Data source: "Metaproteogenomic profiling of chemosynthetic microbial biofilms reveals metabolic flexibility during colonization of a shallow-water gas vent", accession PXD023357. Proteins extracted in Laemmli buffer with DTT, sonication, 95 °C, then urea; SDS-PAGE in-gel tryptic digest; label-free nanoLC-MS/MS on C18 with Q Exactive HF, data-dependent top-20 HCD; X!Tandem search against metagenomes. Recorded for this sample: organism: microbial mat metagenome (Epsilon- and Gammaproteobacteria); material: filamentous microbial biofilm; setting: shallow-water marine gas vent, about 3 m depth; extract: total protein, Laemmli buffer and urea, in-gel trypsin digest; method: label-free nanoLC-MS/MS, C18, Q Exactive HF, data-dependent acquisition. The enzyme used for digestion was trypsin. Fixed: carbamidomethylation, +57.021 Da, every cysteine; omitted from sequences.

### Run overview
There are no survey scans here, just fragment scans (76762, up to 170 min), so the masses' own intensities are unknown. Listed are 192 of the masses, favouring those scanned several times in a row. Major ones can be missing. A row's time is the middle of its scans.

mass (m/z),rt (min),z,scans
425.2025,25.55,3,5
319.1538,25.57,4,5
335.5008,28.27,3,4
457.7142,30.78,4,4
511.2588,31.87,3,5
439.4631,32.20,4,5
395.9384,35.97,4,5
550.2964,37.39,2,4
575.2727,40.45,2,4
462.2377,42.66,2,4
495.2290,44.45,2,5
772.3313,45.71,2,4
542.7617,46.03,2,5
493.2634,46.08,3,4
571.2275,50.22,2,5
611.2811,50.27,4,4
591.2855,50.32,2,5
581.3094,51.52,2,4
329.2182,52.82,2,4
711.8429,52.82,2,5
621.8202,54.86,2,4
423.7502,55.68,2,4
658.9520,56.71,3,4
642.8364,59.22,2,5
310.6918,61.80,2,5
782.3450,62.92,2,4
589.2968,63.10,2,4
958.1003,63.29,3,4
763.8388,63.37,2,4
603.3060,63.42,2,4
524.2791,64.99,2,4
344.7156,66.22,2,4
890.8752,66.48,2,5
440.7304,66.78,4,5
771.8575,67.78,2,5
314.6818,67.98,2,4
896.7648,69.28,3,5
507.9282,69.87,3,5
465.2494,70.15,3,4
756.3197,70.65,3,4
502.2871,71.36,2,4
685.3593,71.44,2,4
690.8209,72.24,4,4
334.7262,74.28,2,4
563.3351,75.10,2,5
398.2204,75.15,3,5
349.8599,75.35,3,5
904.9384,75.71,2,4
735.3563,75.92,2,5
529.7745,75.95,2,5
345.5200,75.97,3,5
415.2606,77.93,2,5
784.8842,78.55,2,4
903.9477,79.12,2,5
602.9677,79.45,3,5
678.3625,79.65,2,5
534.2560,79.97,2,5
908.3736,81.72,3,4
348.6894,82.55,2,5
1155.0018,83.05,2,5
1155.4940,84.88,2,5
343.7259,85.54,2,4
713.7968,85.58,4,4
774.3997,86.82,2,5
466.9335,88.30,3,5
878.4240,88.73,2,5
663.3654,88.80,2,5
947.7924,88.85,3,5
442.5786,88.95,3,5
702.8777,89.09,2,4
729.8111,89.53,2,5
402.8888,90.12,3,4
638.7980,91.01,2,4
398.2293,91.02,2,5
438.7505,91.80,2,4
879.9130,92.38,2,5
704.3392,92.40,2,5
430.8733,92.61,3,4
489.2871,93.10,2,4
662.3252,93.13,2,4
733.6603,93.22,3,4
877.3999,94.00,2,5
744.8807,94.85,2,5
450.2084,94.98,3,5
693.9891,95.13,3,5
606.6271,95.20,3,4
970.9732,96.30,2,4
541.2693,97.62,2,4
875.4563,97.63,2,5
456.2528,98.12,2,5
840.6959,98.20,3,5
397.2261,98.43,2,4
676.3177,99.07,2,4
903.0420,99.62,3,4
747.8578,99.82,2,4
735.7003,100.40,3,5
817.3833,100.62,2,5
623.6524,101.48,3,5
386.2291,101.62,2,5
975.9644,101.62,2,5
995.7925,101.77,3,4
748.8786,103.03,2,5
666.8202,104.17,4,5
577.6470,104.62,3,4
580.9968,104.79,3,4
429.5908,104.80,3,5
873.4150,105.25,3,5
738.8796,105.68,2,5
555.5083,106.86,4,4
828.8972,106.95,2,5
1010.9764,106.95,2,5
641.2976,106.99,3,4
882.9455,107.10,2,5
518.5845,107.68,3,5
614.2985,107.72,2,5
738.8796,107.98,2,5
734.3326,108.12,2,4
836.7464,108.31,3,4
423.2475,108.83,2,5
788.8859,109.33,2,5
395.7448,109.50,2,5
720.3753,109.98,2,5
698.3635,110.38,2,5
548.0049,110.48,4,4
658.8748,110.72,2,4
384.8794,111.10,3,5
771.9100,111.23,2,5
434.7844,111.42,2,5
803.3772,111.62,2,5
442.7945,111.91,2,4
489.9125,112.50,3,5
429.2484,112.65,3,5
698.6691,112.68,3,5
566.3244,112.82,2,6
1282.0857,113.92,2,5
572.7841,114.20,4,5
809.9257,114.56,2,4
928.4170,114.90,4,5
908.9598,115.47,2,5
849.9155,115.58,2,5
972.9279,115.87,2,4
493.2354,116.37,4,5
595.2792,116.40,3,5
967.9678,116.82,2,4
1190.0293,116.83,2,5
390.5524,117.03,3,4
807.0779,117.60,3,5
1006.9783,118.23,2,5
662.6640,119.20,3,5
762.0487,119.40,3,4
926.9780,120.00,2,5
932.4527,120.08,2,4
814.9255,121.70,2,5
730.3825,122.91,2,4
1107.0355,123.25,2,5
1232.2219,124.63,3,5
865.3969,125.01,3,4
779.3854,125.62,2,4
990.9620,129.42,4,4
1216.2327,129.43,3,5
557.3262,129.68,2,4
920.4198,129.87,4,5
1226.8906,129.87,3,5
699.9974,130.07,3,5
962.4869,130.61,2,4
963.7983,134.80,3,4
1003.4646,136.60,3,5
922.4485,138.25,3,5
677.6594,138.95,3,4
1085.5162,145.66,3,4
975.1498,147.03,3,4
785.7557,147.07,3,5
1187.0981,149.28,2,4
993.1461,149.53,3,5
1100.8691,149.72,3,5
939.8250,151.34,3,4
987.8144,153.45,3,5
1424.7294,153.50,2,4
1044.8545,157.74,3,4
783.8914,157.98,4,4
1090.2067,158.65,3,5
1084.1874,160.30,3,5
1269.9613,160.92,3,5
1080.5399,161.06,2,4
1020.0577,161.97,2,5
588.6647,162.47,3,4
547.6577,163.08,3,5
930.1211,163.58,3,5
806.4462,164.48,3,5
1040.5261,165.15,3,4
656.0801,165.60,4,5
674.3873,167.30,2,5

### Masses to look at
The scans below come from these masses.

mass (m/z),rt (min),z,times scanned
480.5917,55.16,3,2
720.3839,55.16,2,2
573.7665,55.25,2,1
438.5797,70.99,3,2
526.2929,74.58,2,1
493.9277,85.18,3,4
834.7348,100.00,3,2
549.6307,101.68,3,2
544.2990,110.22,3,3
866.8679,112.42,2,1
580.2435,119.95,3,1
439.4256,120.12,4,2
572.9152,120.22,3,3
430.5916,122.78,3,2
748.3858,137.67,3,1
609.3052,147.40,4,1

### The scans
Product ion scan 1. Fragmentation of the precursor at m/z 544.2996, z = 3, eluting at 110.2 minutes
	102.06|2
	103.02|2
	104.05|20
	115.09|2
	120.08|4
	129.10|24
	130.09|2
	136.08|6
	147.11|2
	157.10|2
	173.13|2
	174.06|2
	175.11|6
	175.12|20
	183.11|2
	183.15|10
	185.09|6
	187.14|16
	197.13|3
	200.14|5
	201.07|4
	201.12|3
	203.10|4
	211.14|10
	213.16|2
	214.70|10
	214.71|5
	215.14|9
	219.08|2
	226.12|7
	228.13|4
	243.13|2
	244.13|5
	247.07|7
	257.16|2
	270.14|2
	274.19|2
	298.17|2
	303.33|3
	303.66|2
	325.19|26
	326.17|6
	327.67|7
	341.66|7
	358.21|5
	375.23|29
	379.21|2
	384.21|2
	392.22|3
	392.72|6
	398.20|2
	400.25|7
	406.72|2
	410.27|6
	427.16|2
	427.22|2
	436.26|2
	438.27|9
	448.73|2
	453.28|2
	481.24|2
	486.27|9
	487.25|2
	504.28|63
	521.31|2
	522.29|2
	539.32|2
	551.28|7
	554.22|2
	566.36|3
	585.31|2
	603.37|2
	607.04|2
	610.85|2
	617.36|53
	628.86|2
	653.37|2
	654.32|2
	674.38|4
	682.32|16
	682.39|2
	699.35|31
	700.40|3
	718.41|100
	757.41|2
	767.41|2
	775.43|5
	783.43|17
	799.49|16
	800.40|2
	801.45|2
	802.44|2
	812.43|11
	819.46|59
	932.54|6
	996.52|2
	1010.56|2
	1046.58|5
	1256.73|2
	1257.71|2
Sequences that fit: {"MDKPLNITTIETVR": "confident, 99%"}
Marked peaks:
718.41: y6
504.28: y4
819.46: y7
617.36: y5
699.35: b6
375.23: y3
325.19: PLN internal
104.05: immonium M
175.12: y1
682.32: b6-NH3
187.14: IT-CO internal
812.43: b7
183.15: PL-CO internal
211.14: PL internal
486.27: y4-H2O
215.14: IT internal
438.27: PLNI internal
341.66: b6-NH3(2+)
247.07: b2
932.54: y8
185.09: TT-H2O internal
175.11: TT-CO internal
244.13: y4-NH3(2+)
358.21: y3-NH3
1046.58: y9
200.14: LN-CO internal
203.10: TT internal
228.13: LN internal
197.13: IT-H2O internal
201.12: TV internal
274.19: y2
585.31: b5
487.25: y4-NH3
628.86: y11(2+)
219.08: a2
257.16: y2-NH3
183.11: TV-H2O internal
453.28: KPLN internal
173.13: TV-CO internal
243.13: IE internal
996.52: b9-H2O
406.72: b7(2+)
448.73: b8-NH3(2+)
102.06: immonium E
801.45: y7-H2O
539.32: PLNIT internal
398.20: b7-NH3(2+)

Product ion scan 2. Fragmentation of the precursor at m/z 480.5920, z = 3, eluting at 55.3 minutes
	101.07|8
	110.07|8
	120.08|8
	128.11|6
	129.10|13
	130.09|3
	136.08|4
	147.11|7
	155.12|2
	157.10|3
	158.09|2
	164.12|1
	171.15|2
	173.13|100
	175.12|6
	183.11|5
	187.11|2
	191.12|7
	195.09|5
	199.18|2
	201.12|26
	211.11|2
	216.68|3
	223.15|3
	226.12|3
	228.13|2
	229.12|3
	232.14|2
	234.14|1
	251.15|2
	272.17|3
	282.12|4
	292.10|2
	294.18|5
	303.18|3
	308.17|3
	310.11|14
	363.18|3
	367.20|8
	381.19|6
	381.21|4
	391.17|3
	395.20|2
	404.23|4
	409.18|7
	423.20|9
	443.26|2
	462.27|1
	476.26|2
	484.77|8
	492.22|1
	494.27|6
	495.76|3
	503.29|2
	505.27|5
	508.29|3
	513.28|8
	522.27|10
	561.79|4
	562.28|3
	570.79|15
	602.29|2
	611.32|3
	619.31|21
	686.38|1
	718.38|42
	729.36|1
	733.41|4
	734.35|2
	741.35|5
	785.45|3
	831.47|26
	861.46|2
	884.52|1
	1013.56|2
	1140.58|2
Sequences that fit: {"TVVDGHIVNTTAGR": "confident, 99%"}
Marked peaks:
173.13: a2
718.38: y7
831.47: y8
201.12: b2
619.31: y6
570.79: y11(2+)
310.11: DGH internal
423.20: DGHI internal
513.28: y10(2+)
110.07: immonium H
484.77: y9(2+)
409.18: VDGH internal
175.12: y1
195.09: GH internal
505.27: y5
183.11: b2-H2O
404.23: y4
561.79: y11-H2O(2+)
308.17: GHI internal
611.32: y12-H2O(2+)
223.15: HI-CO internal
562.28: y11-NH3(2+)
303.18: y3
1140.58: y11
232.14: y2
602.29: y6-NH3
158.09: y1-NH3
251.15: HI internal

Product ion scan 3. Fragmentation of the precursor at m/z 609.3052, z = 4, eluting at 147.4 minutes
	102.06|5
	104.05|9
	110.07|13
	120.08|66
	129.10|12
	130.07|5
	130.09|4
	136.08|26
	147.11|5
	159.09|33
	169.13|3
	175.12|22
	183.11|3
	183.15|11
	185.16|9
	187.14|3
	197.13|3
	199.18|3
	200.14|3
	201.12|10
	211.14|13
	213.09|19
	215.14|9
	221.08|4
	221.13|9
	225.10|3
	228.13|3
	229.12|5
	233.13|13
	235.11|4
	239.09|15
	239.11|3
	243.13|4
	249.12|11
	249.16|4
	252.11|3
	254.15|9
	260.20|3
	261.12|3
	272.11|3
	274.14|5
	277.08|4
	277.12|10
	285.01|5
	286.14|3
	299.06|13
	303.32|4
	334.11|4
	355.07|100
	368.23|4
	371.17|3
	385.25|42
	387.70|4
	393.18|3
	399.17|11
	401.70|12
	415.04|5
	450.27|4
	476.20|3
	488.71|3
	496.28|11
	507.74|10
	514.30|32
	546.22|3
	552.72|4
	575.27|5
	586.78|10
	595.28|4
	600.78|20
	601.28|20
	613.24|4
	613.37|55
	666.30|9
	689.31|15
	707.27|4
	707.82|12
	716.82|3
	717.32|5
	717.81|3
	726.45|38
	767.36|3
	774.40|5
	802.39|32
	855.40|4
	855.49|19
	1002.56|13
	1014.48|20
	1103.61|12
Sequences that fit: {"SHHNVGGLPDWMTFELVEPLR": "confident, 99%"}
Marked peaks:
120.08: immonium F
613.37: y5
385.25: y3
726.45: y6
159.09: immonium W
514.30: y4
802.39: b8
175.12: y1
601.28: b11(2+)+i
600.78: b11(2+)
1014.48: b10
855.49: y7
213.09: PD internal
689.31: b7
211.14: LP internal
110.07: immonium H
1002.56: y8
401.70: b8(2+)
1103.61: y9
707.82: b13-H2O(2+)
183.15: LP-CO internal
399.17: PDW internal
249.12: TF internal
277.12: FE internal
201.12: VE-CO internal
507.74: b10(2+)
666.30: b12(2+)
215.14: EL-CO internal
221.13: TF-CO internal
104.05: immonium M
717.32: b13(2+)+i
229.12: VE internal
774.40: a8
575.27: b5
102.06: immonium E
368.23: y3-NH3
243.13: EL internal
716.82: b13(2+)
225.10: b2
252.11: HN internal
393.18: b8-NH3(2+)
476.20: b4
228.13: GGL internal

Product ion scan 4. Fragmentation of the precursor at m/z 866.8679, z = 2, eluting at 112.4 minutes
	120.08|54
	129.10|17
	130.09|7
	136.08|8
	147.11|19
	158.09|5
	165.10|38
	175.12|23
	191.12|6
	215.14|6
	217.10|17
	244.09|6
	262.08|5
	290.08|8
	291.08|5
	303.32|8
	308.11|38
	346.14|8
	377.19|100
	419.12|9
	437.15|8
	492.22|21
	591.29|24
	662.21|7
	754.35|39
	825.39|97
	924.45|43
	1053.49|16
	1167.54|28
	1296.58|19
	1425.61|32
Sequences that fit: {"FCEENEVAYVDW[+15.9949]R": "fairly confident, 90%"}
Marked peaks:
377.19: y2
825.39: y6
120.08: immonium F
924.45: y7
754.35: y5
308.11: b2
1425.61: y11
1167.54: y9
591.29: y4
175.12: y1
492.22: y3
1296.58: y10
1053.49: y8
419.12: CEE internal
290.08: CE internal
136.08: immonium Y
437.15: b3
244.09: EN internal
262.08: CE-CO internal
158.09: y1-NH3

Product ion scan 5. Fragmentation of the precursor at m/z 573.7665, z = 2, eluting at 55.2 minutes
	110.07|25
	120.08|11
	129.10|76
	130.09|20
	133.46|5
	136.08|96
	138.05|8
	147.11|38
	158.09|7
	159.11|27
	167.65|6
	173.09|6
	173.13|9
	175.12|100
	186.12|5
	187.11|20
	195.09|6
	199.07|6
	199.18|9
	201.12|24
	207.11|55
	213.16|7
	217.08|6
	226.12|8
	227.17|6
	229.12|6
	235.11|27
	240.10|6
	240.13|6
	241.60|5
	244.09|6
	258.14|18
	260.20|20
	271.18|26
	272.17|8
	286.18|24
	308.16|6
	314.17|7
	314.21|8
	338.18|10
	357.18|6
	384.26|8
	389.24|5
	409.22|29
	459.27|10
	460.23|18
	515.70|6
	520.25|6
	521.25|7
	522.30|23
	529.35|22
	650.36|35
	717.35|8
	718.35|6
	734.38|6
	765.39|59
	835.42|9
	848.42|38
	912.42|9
Sequences that fit: {"YAM[+15.9949]DQIAYR": "confident, 98%"}
Marked peaks:
175.12: y1
136.08: immonium Y
765.39: y6
207.11: a2
848.42: y7-CH4SO
650.36: y5
409.22: y3
235.11: b2
522.30: y4
338.18: y2
912.42: y7
158.09: y1-NH3
357.18: DQI internal
244.09: DQ internal

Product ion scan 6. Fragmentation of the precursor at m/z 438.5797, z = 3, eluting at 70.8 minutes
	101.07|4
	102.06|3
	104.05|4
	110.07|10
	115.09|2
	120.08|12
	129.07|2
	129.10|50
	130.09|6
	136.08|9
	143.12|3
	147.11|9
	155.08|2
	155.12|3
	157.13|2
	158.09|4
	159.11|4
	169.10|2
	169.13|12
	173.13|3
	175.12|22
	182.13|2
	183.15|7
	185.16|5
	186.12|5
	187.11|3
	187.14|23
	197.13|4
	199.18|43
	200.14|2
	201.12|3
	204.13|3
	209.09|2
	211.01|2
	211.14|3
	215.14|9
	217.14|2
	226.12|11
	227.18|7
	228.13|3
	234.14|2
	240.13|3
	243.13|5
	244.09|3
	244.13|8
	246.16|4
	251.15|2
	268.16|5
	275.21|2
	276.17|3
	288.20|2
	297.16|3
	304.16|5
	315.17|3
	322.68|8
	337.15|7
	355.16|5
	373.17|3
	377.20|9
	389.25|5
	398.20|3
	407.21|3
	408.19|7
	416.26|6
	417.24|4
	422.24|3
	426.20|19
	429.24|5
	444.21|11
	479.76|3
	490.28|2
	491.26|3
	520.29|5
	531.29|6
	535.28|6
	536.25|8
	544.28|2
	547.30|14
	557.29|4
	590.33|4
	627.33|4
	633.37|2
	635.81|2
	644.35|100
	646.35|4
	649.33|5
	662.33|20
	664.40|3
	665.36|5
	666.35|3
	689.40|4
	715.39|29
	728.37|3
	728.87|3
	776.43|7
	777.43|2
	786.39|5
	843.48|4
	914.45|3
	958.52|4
Sequences that fit: {"LLEDKAPGIMAR": "confident, 99%"}
Marked peaks:
644.35: y6
199.18: a2
715.39: y7
175.12: y1
547.30: y5
226.12: APG internal
444.21: EDKA internal
377.20: y3
322.68: y6(2+)
227.18: b2
535.28: y10-H2O(2+)
268.16: PGI internal
355.16: EDK-H2O internal
104.05: immonium M
627.33: y6-NH3
246.16: y2
843.48: y8
958.52: y9
158.09: y1-NH3
102.06: immonium E
315.17: DKA internal
422.24: y8(2+)
479.76: y9(2+)
373.17: EDK internal
490.28: y4
544.28: y10(2+)

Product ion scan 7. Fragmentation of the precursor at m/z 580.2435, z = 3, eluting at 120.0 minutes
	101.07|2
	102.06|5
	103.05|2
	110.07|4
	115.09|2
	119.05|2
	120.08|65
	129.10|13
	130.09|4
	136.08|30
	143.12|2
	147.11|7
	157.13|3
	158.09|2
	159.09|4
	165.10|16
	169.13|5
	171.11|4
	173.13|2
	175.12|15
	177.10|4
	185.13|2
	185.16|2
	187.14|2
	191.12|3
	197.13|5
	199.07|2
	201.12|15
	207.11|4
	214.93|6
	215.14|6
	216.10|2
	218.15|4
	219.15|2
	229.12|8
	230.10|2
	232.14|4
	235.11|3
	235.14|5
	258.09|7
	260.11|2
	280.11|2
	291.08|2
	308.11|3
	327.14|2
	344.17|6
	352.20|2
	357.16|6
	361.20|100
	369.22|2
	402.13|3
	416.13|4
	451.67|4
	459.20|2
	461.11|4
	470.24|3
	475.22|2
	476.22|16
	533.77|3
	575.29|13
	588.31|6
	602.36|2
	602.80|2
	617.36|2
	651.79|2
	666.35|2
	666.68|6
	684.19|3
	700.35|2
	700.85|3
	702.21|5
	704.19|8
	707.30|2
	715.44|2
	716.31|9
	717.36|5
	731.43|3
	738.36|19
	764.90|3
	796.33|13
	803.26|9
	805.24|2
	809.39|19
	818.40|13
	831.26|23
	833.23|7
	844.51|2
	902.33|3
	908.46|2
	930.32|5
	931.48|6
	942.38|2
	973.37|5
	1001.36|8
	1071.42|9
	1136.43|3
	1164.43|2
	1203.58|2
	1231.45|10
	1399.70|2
Sequences that fit: {"FCEENEVAYVDWR plus a sodium ion in place of a proton (+21.982 Da), site not determined": "fairly confident, 90%"}
Marked peaks:
361.20: y2
120.08: immonium F
136.08: immonium Y
831.26: b6
809.39: y6
738.36: y5
476.22: y3
201.12: EV-CO internal
175.12: y1
796.33: y12(2+)
575.29: y4
716.31: y11(2+)
803.26: a6
229.12: EV internal
1001.36: b8
344.17: y2-NH3
973.37: a8
702.21: b5
102.06: immonium E
930.32: b7
207.11: AY-CO internal
159.09: immonium W
171.11: VA internal
308.11: b2
902.33: a7
1136.43: a9
235.11: AY internal
651.79: y10(2+)
908.46: y7
158.09: y1-NH3
459.20: y3-NH3
1164.43: b9
143.12: VA-CO internal
280.11: a2
707.30: y11-H2O(2+)

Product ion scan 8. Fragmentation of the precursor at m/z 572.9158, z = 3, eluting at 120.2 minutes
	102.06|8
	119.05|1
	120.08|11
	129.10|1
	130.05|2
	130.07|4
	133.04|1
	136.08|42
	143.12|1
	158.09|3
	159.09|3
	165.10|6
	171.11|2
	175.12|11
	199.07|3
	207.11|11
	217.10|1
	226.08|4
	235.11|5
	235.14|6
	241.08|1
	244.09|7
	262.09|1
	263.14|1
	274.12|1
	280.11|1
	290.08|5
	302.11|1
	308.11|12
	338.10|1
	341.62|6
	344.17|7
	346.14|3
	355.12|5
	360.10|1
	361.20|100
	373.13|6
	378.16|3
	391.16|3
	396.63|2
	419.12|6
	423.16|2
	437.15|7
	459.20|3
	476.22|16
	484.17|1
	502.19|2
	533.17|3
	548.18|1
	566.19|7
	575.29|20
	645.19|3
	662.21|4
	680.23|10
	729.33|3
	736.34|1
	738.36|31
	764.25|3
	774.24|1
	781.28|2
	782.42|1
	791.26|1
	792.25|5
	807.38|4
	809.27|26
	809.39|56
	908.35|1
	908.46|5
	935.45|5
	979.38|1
Compared with scan 4, this peptide measures about 16.00 Da lighter. The peaks in common include scan 4's b2, b3 and y1. Moved by the same mass: scan 4's y2 to 361.20, y3 to 476.22, y4 to 575.29, y5 to 738.36, y6 to 809.39.
Sequences that fit: {"FCEENEVAYVDWR": "confident, 99%"}
Marked peaks:
361.20: y2
809.39: y6
136.08: immonium Y
738.36: y5
809.27: b6
575.29: y4
476.22: y3
308.11: b2
120.08: immonium F
175.12: y1
207.11: AY-CO internal
680.23: b5
102.06: immonium E
244.09: EN internal
566.19: b4
437.15: b3
344.17: y2-NH3
235.14: YV-CO internal
373.13: EEN internal
419.12: CEE internal
355.12: EEN-H2O internal
792.25: b6-NH3
290.08: CE internal
908.46: y7
235.11: AY internal
226.08: EN-H2O internal
459.20: y3-NH3
158.09: y1-NH3
159.09: immonium W
378.16: YVD internal
533.17: CEEN internal
781.28: a6
171.11: VA internal
791.26: b6-H2O
979.38: b8
548.18: b4-H2O
133.04: immonium C(cam)
302.11: DW internal
274.12: DW-CO internal
908.35: b7
263.14: YV internal
280.11: a2
143.12: VA-CO internal
262.09: CE-CO internal

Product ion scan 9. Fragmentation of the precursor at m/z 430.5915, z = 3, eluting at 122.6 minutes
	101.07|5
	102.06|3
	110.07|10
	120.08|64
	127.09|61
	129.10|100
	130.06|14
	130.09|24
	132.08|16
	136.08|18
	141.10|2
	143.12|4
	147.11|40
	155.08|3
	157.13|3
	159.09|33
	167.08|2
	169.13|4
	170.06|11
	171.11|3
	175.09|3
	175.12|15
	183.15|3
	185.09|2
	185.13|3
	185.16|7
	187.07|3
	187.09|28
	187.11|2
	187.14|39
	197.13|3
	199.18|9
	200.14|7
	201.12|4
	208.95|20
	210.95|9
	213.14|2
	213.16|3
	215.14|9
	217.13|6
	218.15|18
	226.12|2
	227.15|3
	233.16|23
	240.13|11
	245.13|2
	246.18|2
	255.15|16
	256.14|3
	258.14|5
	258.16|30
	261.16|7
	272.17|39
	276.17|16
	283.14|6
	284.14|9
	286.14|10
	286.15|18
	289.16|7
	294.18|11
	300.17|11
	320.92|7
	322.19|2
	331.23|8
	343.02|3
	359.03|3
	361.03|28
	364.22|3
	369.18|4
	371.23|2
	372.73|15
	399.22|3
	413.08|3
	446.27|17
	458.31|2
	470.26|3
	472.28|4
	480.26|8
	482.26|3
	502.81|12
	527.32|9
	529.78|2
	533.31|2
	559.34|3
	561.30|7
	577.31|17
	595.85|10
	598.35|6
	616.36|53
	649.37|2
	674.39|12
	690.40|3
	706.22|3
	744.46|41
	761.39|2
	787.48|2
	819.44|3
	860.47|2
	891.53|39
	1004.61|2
Sequences that fit: {"VWIFKGEVLAK": "confident, 99%"}
Marked peaks:
129.10: y1-H2O
120.08: immonium F
616.36: y6
744.46: y7
147.11: y1
891.53: y8
159.09: immonium W
258.16: a2
130.09: y1-NH3
218.15: y2
286.15: b2
446.27: y8(2+)
372.73: y7(2+)
502.81: y9(2+)
300.17: y6-NH3(2+)
595.85: y10(2+)
286.14: GEV internal
331.23: y3
200.14: y2-H2O
598.35: y6-H2O
201.12: y2-NH3
399.22: GEVL internal
102.06: immonium E
559.34: y5
364.22: y7-NH3(2+)
860.47: b7
1004.61: y9

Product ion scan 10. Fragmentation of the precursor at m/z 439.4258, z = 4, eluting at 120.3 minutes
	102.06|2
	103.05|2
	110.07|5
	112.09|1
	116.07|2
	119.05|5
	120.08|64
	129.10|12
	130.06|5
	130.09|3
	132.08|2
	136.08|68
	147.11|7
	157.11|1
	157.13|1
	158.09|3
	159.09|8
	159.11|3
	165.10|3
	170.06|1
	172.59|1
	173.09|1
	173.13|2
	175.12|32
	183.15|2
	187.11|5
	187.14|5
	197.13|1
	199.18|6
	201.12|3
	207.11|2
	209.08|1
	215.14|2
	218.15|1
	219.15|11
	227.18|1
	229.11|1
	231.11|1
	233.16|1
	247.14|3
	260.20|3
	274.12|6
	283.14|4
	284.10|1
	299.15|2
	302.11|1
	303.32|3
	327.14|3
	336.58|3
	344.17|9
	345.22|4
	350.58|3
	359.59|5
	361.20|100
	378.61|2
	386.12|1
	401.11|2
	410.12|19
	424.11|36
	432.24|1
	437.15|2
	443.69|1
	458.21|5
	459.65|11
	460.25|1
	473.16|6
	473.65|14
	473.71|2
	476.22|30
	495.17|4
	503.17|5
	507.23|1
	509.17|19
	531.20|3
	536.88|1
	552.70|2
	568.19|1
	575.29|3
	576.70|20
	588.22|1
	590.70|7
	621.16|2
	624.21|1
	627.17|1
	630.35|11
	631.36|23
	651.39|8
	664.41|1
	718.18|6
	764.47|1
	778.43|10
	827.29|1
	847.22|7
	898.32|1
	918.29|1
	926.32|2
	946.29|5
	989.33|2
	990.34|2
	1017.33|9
Relative to scan 8, the neutral mass is about 37.95 Da heavier. The peaks in common include that scan's b3, y1, y2, y3 and y4. Shifted by that mass: scan 8's b5 to 718.18, b6 to 847.22, b7 to 946.29, b8 to 1017.33.
Sequences that fit: {"FCEENEVAYVDWR with a calcium ion in place of two protons (+37.947 Da); the site is not settled": "fairly confident, 90%"}
Marked peaks:
361.20: y2
136.08: immonium Y
120.08: immonium F
175.12: y1
476.22: y3
344.17: y2-NH3
1017.33: b8
159.09: immonium W
847.22: b6
718.18: b5
274.12: DW-CO internal
946.29: b7
458.21: y3-H2O
158.09: y1-NH3
575.29: y4
437.15: b3
102.06: immonium E
989.33: a8
157.11: y1-H2O
918.29: a7
302.11: DW internal
112.09: immonium R-NH3
172.59: y2-NH3(2+)

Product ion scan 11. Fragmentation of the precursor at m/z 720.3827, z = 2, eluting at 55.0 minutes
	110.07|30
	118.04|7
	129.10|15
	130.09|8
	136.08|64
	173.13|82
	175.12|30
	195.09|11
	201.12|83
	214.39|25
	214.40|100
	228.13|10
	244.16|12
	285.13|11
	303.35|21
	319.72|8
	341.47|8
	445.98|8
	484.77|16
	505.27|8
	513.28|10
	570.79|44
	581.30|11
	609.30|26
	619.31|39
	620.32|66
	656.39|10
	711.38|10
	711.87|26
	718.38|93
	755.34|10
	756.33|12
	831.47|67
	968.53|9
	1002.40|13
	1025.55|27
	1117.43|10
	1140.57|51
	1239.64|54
The same neutral mass as scan 2, in a different charge state and at about the same time. Shared peaks include scan 2's y5, y6, y7, y8, y9(2+), y10(2+), y11 and y11(2+).
Sequences that fit: {"TVVDGHIVNTTAGR": "confident, 99%"}
Marked peaks:
718.38: y7
201.12: b2
173.13: a2
831.47: y8
620.32: y12(2+)
1239.64: y12
1140.57: y11
570.79: y11(2+)
619.31: y6
175.12: y1
110.07: immonium H
1025.55: y10
711.87: parent-NH3(2+)
609.30: b6
484.77: y9(2+)
581.30: a6
195.09: GH internal
513.28: y10(2+)
711.38: parent-H2O(2+)
968.53: y9
505.27: y5

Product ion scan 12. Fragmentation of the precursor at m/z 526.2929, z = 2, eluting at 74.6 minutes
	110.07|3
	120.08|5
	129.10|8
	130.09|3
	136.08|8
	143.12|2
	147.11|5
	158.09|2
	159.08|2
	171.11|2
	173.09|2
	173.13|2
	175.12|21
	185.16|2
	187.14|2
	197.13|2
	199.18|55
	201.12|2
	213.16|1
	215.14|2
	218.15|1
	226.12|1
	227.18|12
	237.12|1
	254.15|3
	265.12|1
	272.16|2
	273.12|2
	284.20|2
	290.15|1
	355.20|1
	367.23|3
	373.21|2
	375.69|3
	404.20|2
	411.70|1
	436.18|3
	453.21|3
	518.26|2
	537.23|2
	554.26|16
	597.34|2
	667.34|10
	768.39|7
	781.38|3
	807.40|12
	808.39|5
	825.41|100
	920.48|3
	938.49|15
Sequences that fit: {"IIGTITYDR": "confident, 99%"}
Marked peaks:
825.41: y7
199.18: a2
175.12: y1
554.26: y4
938.49: y8
227.18: b2
807.40: y7-H2O
667.34: y5
136.08: immonium Y
768.39: y6
254.15: IGT-H2O internal
453.21: y3
436.18: y3-NH3
367.23: b4-H2O
375.69: y6-H2O(2+)
920.48: y8-H2O
404.20: y7-H2O(2+)
284.20: b3
273.12: y2-NH3
537.23: y4-NH3
187.14: TI-CO internal
158.09: y1-NH3
143.12: IG-CO internal
215.14: TI internal
272.16: IGT internal
171.11: IG internal
373.21: GTIT internal
197.13: TI-H2O internal
159.08: GT internal
290.15: y2
265.12: TY internal
237.12: TY-CO internal

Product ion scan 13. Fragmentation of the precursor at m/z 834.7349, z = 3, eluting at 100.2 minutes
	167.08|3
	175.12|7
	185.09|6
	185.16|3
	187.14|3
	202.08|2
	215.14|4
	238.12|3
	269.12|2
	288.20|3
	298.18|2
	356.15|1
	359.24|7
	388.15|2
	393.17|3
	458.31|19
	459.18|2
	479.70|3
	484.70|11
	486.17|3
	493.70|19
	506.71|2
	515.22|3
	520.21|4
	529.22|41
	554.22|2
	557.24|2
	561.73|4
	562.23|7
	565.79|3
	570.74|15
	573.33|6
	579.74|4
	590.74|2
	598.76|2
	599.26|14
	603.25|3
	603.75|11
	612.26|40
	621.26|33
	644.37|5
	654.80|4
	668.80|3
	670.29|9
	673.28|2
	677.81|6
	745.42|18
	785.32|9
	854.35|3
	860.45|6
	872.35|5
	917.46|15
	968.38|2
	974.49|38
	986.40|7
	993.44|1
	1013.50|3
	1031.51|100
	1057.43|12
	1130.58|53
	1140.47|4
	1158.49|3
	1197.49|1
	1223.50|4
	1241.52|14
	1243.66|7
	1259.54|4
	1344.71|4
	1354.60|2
Sequences that fit: not identified

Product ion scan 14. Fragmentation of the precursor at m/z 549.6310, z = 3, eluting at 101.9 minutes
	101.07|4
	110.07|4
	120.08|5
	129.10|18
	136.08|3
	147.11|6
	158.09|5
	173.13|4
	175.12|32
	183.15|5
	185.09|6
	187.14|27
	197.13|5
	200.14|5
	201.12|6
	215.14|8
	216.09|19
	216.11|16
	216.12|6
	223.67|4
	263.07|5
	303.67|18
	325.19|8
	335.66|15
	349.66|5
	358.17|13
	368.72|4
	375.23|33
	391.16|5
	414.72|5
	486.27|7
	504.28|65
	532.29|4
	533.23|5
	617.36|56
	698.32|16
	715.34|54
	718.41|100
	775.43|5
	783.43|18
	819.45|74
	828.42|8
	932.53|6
Against scan 1, the neutral mass is about 15.99 Da heavier. The peaks in common include that scan's y1, y3, y4, y5, y6 and y7. Moved by the same mass, divided by the ion's charge: that scan's b2 to 263.07, b6 to 715.34, b7 to 828.42, b7(2+) to 414.72.
Sequences that fit: {"M[+15.9949]DKPLNITTIETVR": "confident, 99%"}
Marked peaks:
718.41: y6
819.45: y7
504.28: y4
617.36: y5
715.34: b6
375.23: y3
175.12: y1
187.14: IT-CO internal
698.32: b6-NH3
358.17: b6(2+)
828.42: b7
325.19: PLN internal
215.14: IT internal
486.27: y4-H2O
201.12: TV internal
263.07: b2
197.13: IT-H2O internal
349.66: b6-NH3(2+)
391.16: b3
158.09: y1-NH3
414.72: b7(2+)
173.13: TV-CO internal

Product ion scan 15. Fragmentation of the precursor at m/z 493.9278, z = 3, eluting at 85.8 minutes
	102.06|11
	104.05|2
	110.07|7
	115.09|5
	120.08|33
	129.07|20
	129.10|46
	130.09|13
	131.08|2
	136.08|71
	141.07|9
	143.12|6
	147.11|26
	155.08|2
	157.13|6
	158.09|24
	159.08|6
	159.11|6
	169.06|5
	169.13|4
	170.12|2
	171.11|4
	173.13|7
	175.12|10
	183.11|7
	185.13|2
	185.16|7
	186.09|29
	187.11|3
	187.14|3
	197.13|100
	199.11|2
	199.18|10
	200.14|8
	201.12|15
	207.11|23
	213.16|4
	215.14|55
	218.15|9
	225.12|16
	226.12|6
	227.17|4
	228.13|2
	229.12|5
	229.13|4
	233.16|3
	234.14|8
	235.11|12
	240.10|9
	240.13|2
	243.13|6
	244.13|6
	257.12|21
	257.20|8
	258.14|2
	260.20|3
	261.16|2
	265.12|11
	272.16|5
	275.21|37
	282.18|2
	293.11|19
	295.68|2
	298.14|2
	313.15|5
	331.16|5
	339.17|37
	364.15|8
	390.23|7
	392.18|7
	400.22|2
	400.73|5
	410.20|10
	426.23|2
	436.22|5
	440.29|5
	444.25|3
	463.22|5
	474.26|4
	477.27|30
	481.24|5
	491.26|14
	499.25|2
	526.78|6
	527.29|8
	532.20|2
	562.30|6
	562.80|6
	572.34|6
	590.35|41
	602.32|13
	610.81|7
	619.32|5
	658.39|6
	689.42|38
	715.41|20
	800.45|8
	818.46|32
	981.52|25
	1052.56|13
Sequences that fit: {"EINAAYEVLSDKK": "confident, 99%"}
Marked peaks:
136.08: immonium Y
215.14: a2
129.10: y1-H2O
590.35: y5
689.42: y6
275.21: y2
339.17: b3-H2O
818.46: y7
477.27: y4
186.09: NA internal
147.11: y1
981.52: y8
158.09: NA-CO internal
207.11: AY-CO internal
257.12: NAA internal
293.11: YE internal
225.12: b2-H2O
201.12: LS internal
491.26: y8(2+)
1052.56: y9
130.09: y1-NH3
235.11: AY internal
265.12: YE-CO internal
102.06: a1
410.20: b4-H2O
364.15: AYE internal
800.45: y7-H2O
200.14: IN-CO internal
257.20: y2-H2O
527.29: y9(2+)+i
392.18: YEV internal
183.11: LS-H2O internal
390.23: y3
173.13: LS-CO internal
610.81: y11-NH3(2+)
185.16: VL-CO internal
562.80: y10(2+)+i
244.13: DK internal
562.30: y10(2+)
526.78: y9(2+)
243.13: b2
572.34: y5-H2O
400.73: y7-H2O(2+)
229.12: EV internal
313.15: SDK-H2O internal
463.22: AYEV internal
619.32: y11(2+)
331.16: SDK internal
481.24: b5-H2O
213.16: VL internal
444.25: LSDK internal
187.11: y3-NH3(2+)
499.25: b5
228.13: IN internal
295.68: y5(2+)

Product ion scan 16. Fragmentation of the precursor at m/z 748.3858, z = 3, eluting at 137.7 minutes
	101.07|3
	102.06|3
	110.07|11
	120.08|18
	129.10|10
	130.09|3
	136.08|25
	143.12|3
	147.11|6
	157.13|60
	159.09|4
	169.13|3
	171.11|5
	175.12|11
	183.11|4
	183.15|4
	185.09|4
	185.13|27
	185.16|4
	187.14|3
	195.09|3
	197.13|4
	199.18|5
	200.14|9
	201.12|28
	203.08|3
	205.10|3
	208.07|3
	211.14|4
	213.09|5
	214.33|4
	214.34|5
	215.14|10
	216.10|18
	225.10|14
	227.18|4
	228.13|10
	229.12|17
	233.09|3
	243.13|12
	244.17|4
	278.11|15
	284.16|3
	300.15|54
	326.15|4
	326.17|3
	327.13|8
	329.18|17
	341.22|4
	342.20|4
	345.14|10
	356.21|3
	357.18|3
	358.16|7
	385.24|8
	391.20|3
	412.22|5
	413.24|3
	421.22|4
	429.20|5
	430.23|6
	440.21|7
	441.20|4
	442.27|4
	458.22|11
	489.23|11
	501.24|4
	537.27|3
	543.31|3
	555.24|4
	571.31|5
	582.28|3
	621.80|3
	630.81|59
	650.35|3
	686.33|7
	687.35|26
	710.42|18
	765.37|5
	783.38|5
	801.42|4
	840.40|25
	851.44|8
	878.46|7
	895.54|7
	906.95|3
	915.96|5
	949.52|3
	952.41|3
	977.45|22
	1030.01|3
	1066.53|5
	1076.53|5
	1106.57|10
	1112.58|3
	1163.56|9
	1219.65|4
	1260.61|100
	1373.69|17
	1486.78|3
Sequences that fit: {"AIDIETNILPSVHGSCLFTR": "confident, 99%"}
Marked peaks:
1260.61: y11
157.13: a2
630.81: y11(2+)
300.15: b3
201.12: ID-CO internal
185.13: b2
687.35: y12(2+)
840.40: y7
977.45: y8
216.10: TN internal
120.08: immonium F
329.18: TNI internal
229.12: ID internal
1373.69: y12
243.13: IE internal
458.22: IETN internal
489.23: y8(2+)
110.07: immonium H
175.12: y1
228.13: NI internal
215.14: IE-CO internal
345.14: ETN internal
200.14: NI-CO internal
1163.56: y10
327.13: ETN-H2O internal
851.44: y15(2+)
385.24: a4
358.16: DIE internal
199.18: IL-CO internal
1076.53: y9
783.38: y6
915.96: y16(2+)
765.37: y6-H2O
421.22: PSVH internal
185.09: PS internal
341.22: NIL internal
227.18: IL internal
442.27: TNIL internal
183.15: LP-CO internal
342.20: IDI internal
211.14: LP internal
1030.01: y18(2+)
413.24: b4
284.16: PSV internal
621.80: y11-H2O(2+)
906.95: y16-H2O(2+)
102.06: immonium E
195.09: HG internal
582.28: y10(2+)
1486.78: y13

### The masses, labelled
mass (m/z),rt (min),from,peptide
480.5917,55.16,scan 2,TVVDGHIVNTTAGR
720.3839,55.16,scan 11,TVVDGHIVNTTAGR
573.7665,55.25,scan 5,YAM[+15.9949]DQIAYR
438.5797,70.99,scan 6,LLEDKAPGIMAR
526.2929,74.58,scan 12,IIGTITYDR
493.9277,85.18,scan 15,EINAAYEVLSDKK
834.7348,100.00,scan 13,unassigned
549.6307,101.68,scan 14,M[+15.9949]DKPLNITTIETVR
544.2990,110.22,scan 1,MDKPLNITTIETVR
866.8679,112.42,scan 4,FCEENEVAYVDW[+15.9949]R
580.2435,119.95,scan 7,"FCEENEVAYVDWR, carrying a sodium ion in place of a proton (+21.982 Da) at an undetermined site"
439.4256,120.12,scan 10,FCEENEVAYVDWR with a calcium ion in place of two protons (+37.947 Da); the site is not settled
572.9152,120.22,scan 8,FCEENEVAYVDWR
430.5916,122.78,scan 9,VWIFKGEVLAK
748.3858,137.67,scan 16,AIDIETNILPSVHGSCLFTR
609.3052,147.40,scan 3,SHHNVGGLPDWMTFELVEPLR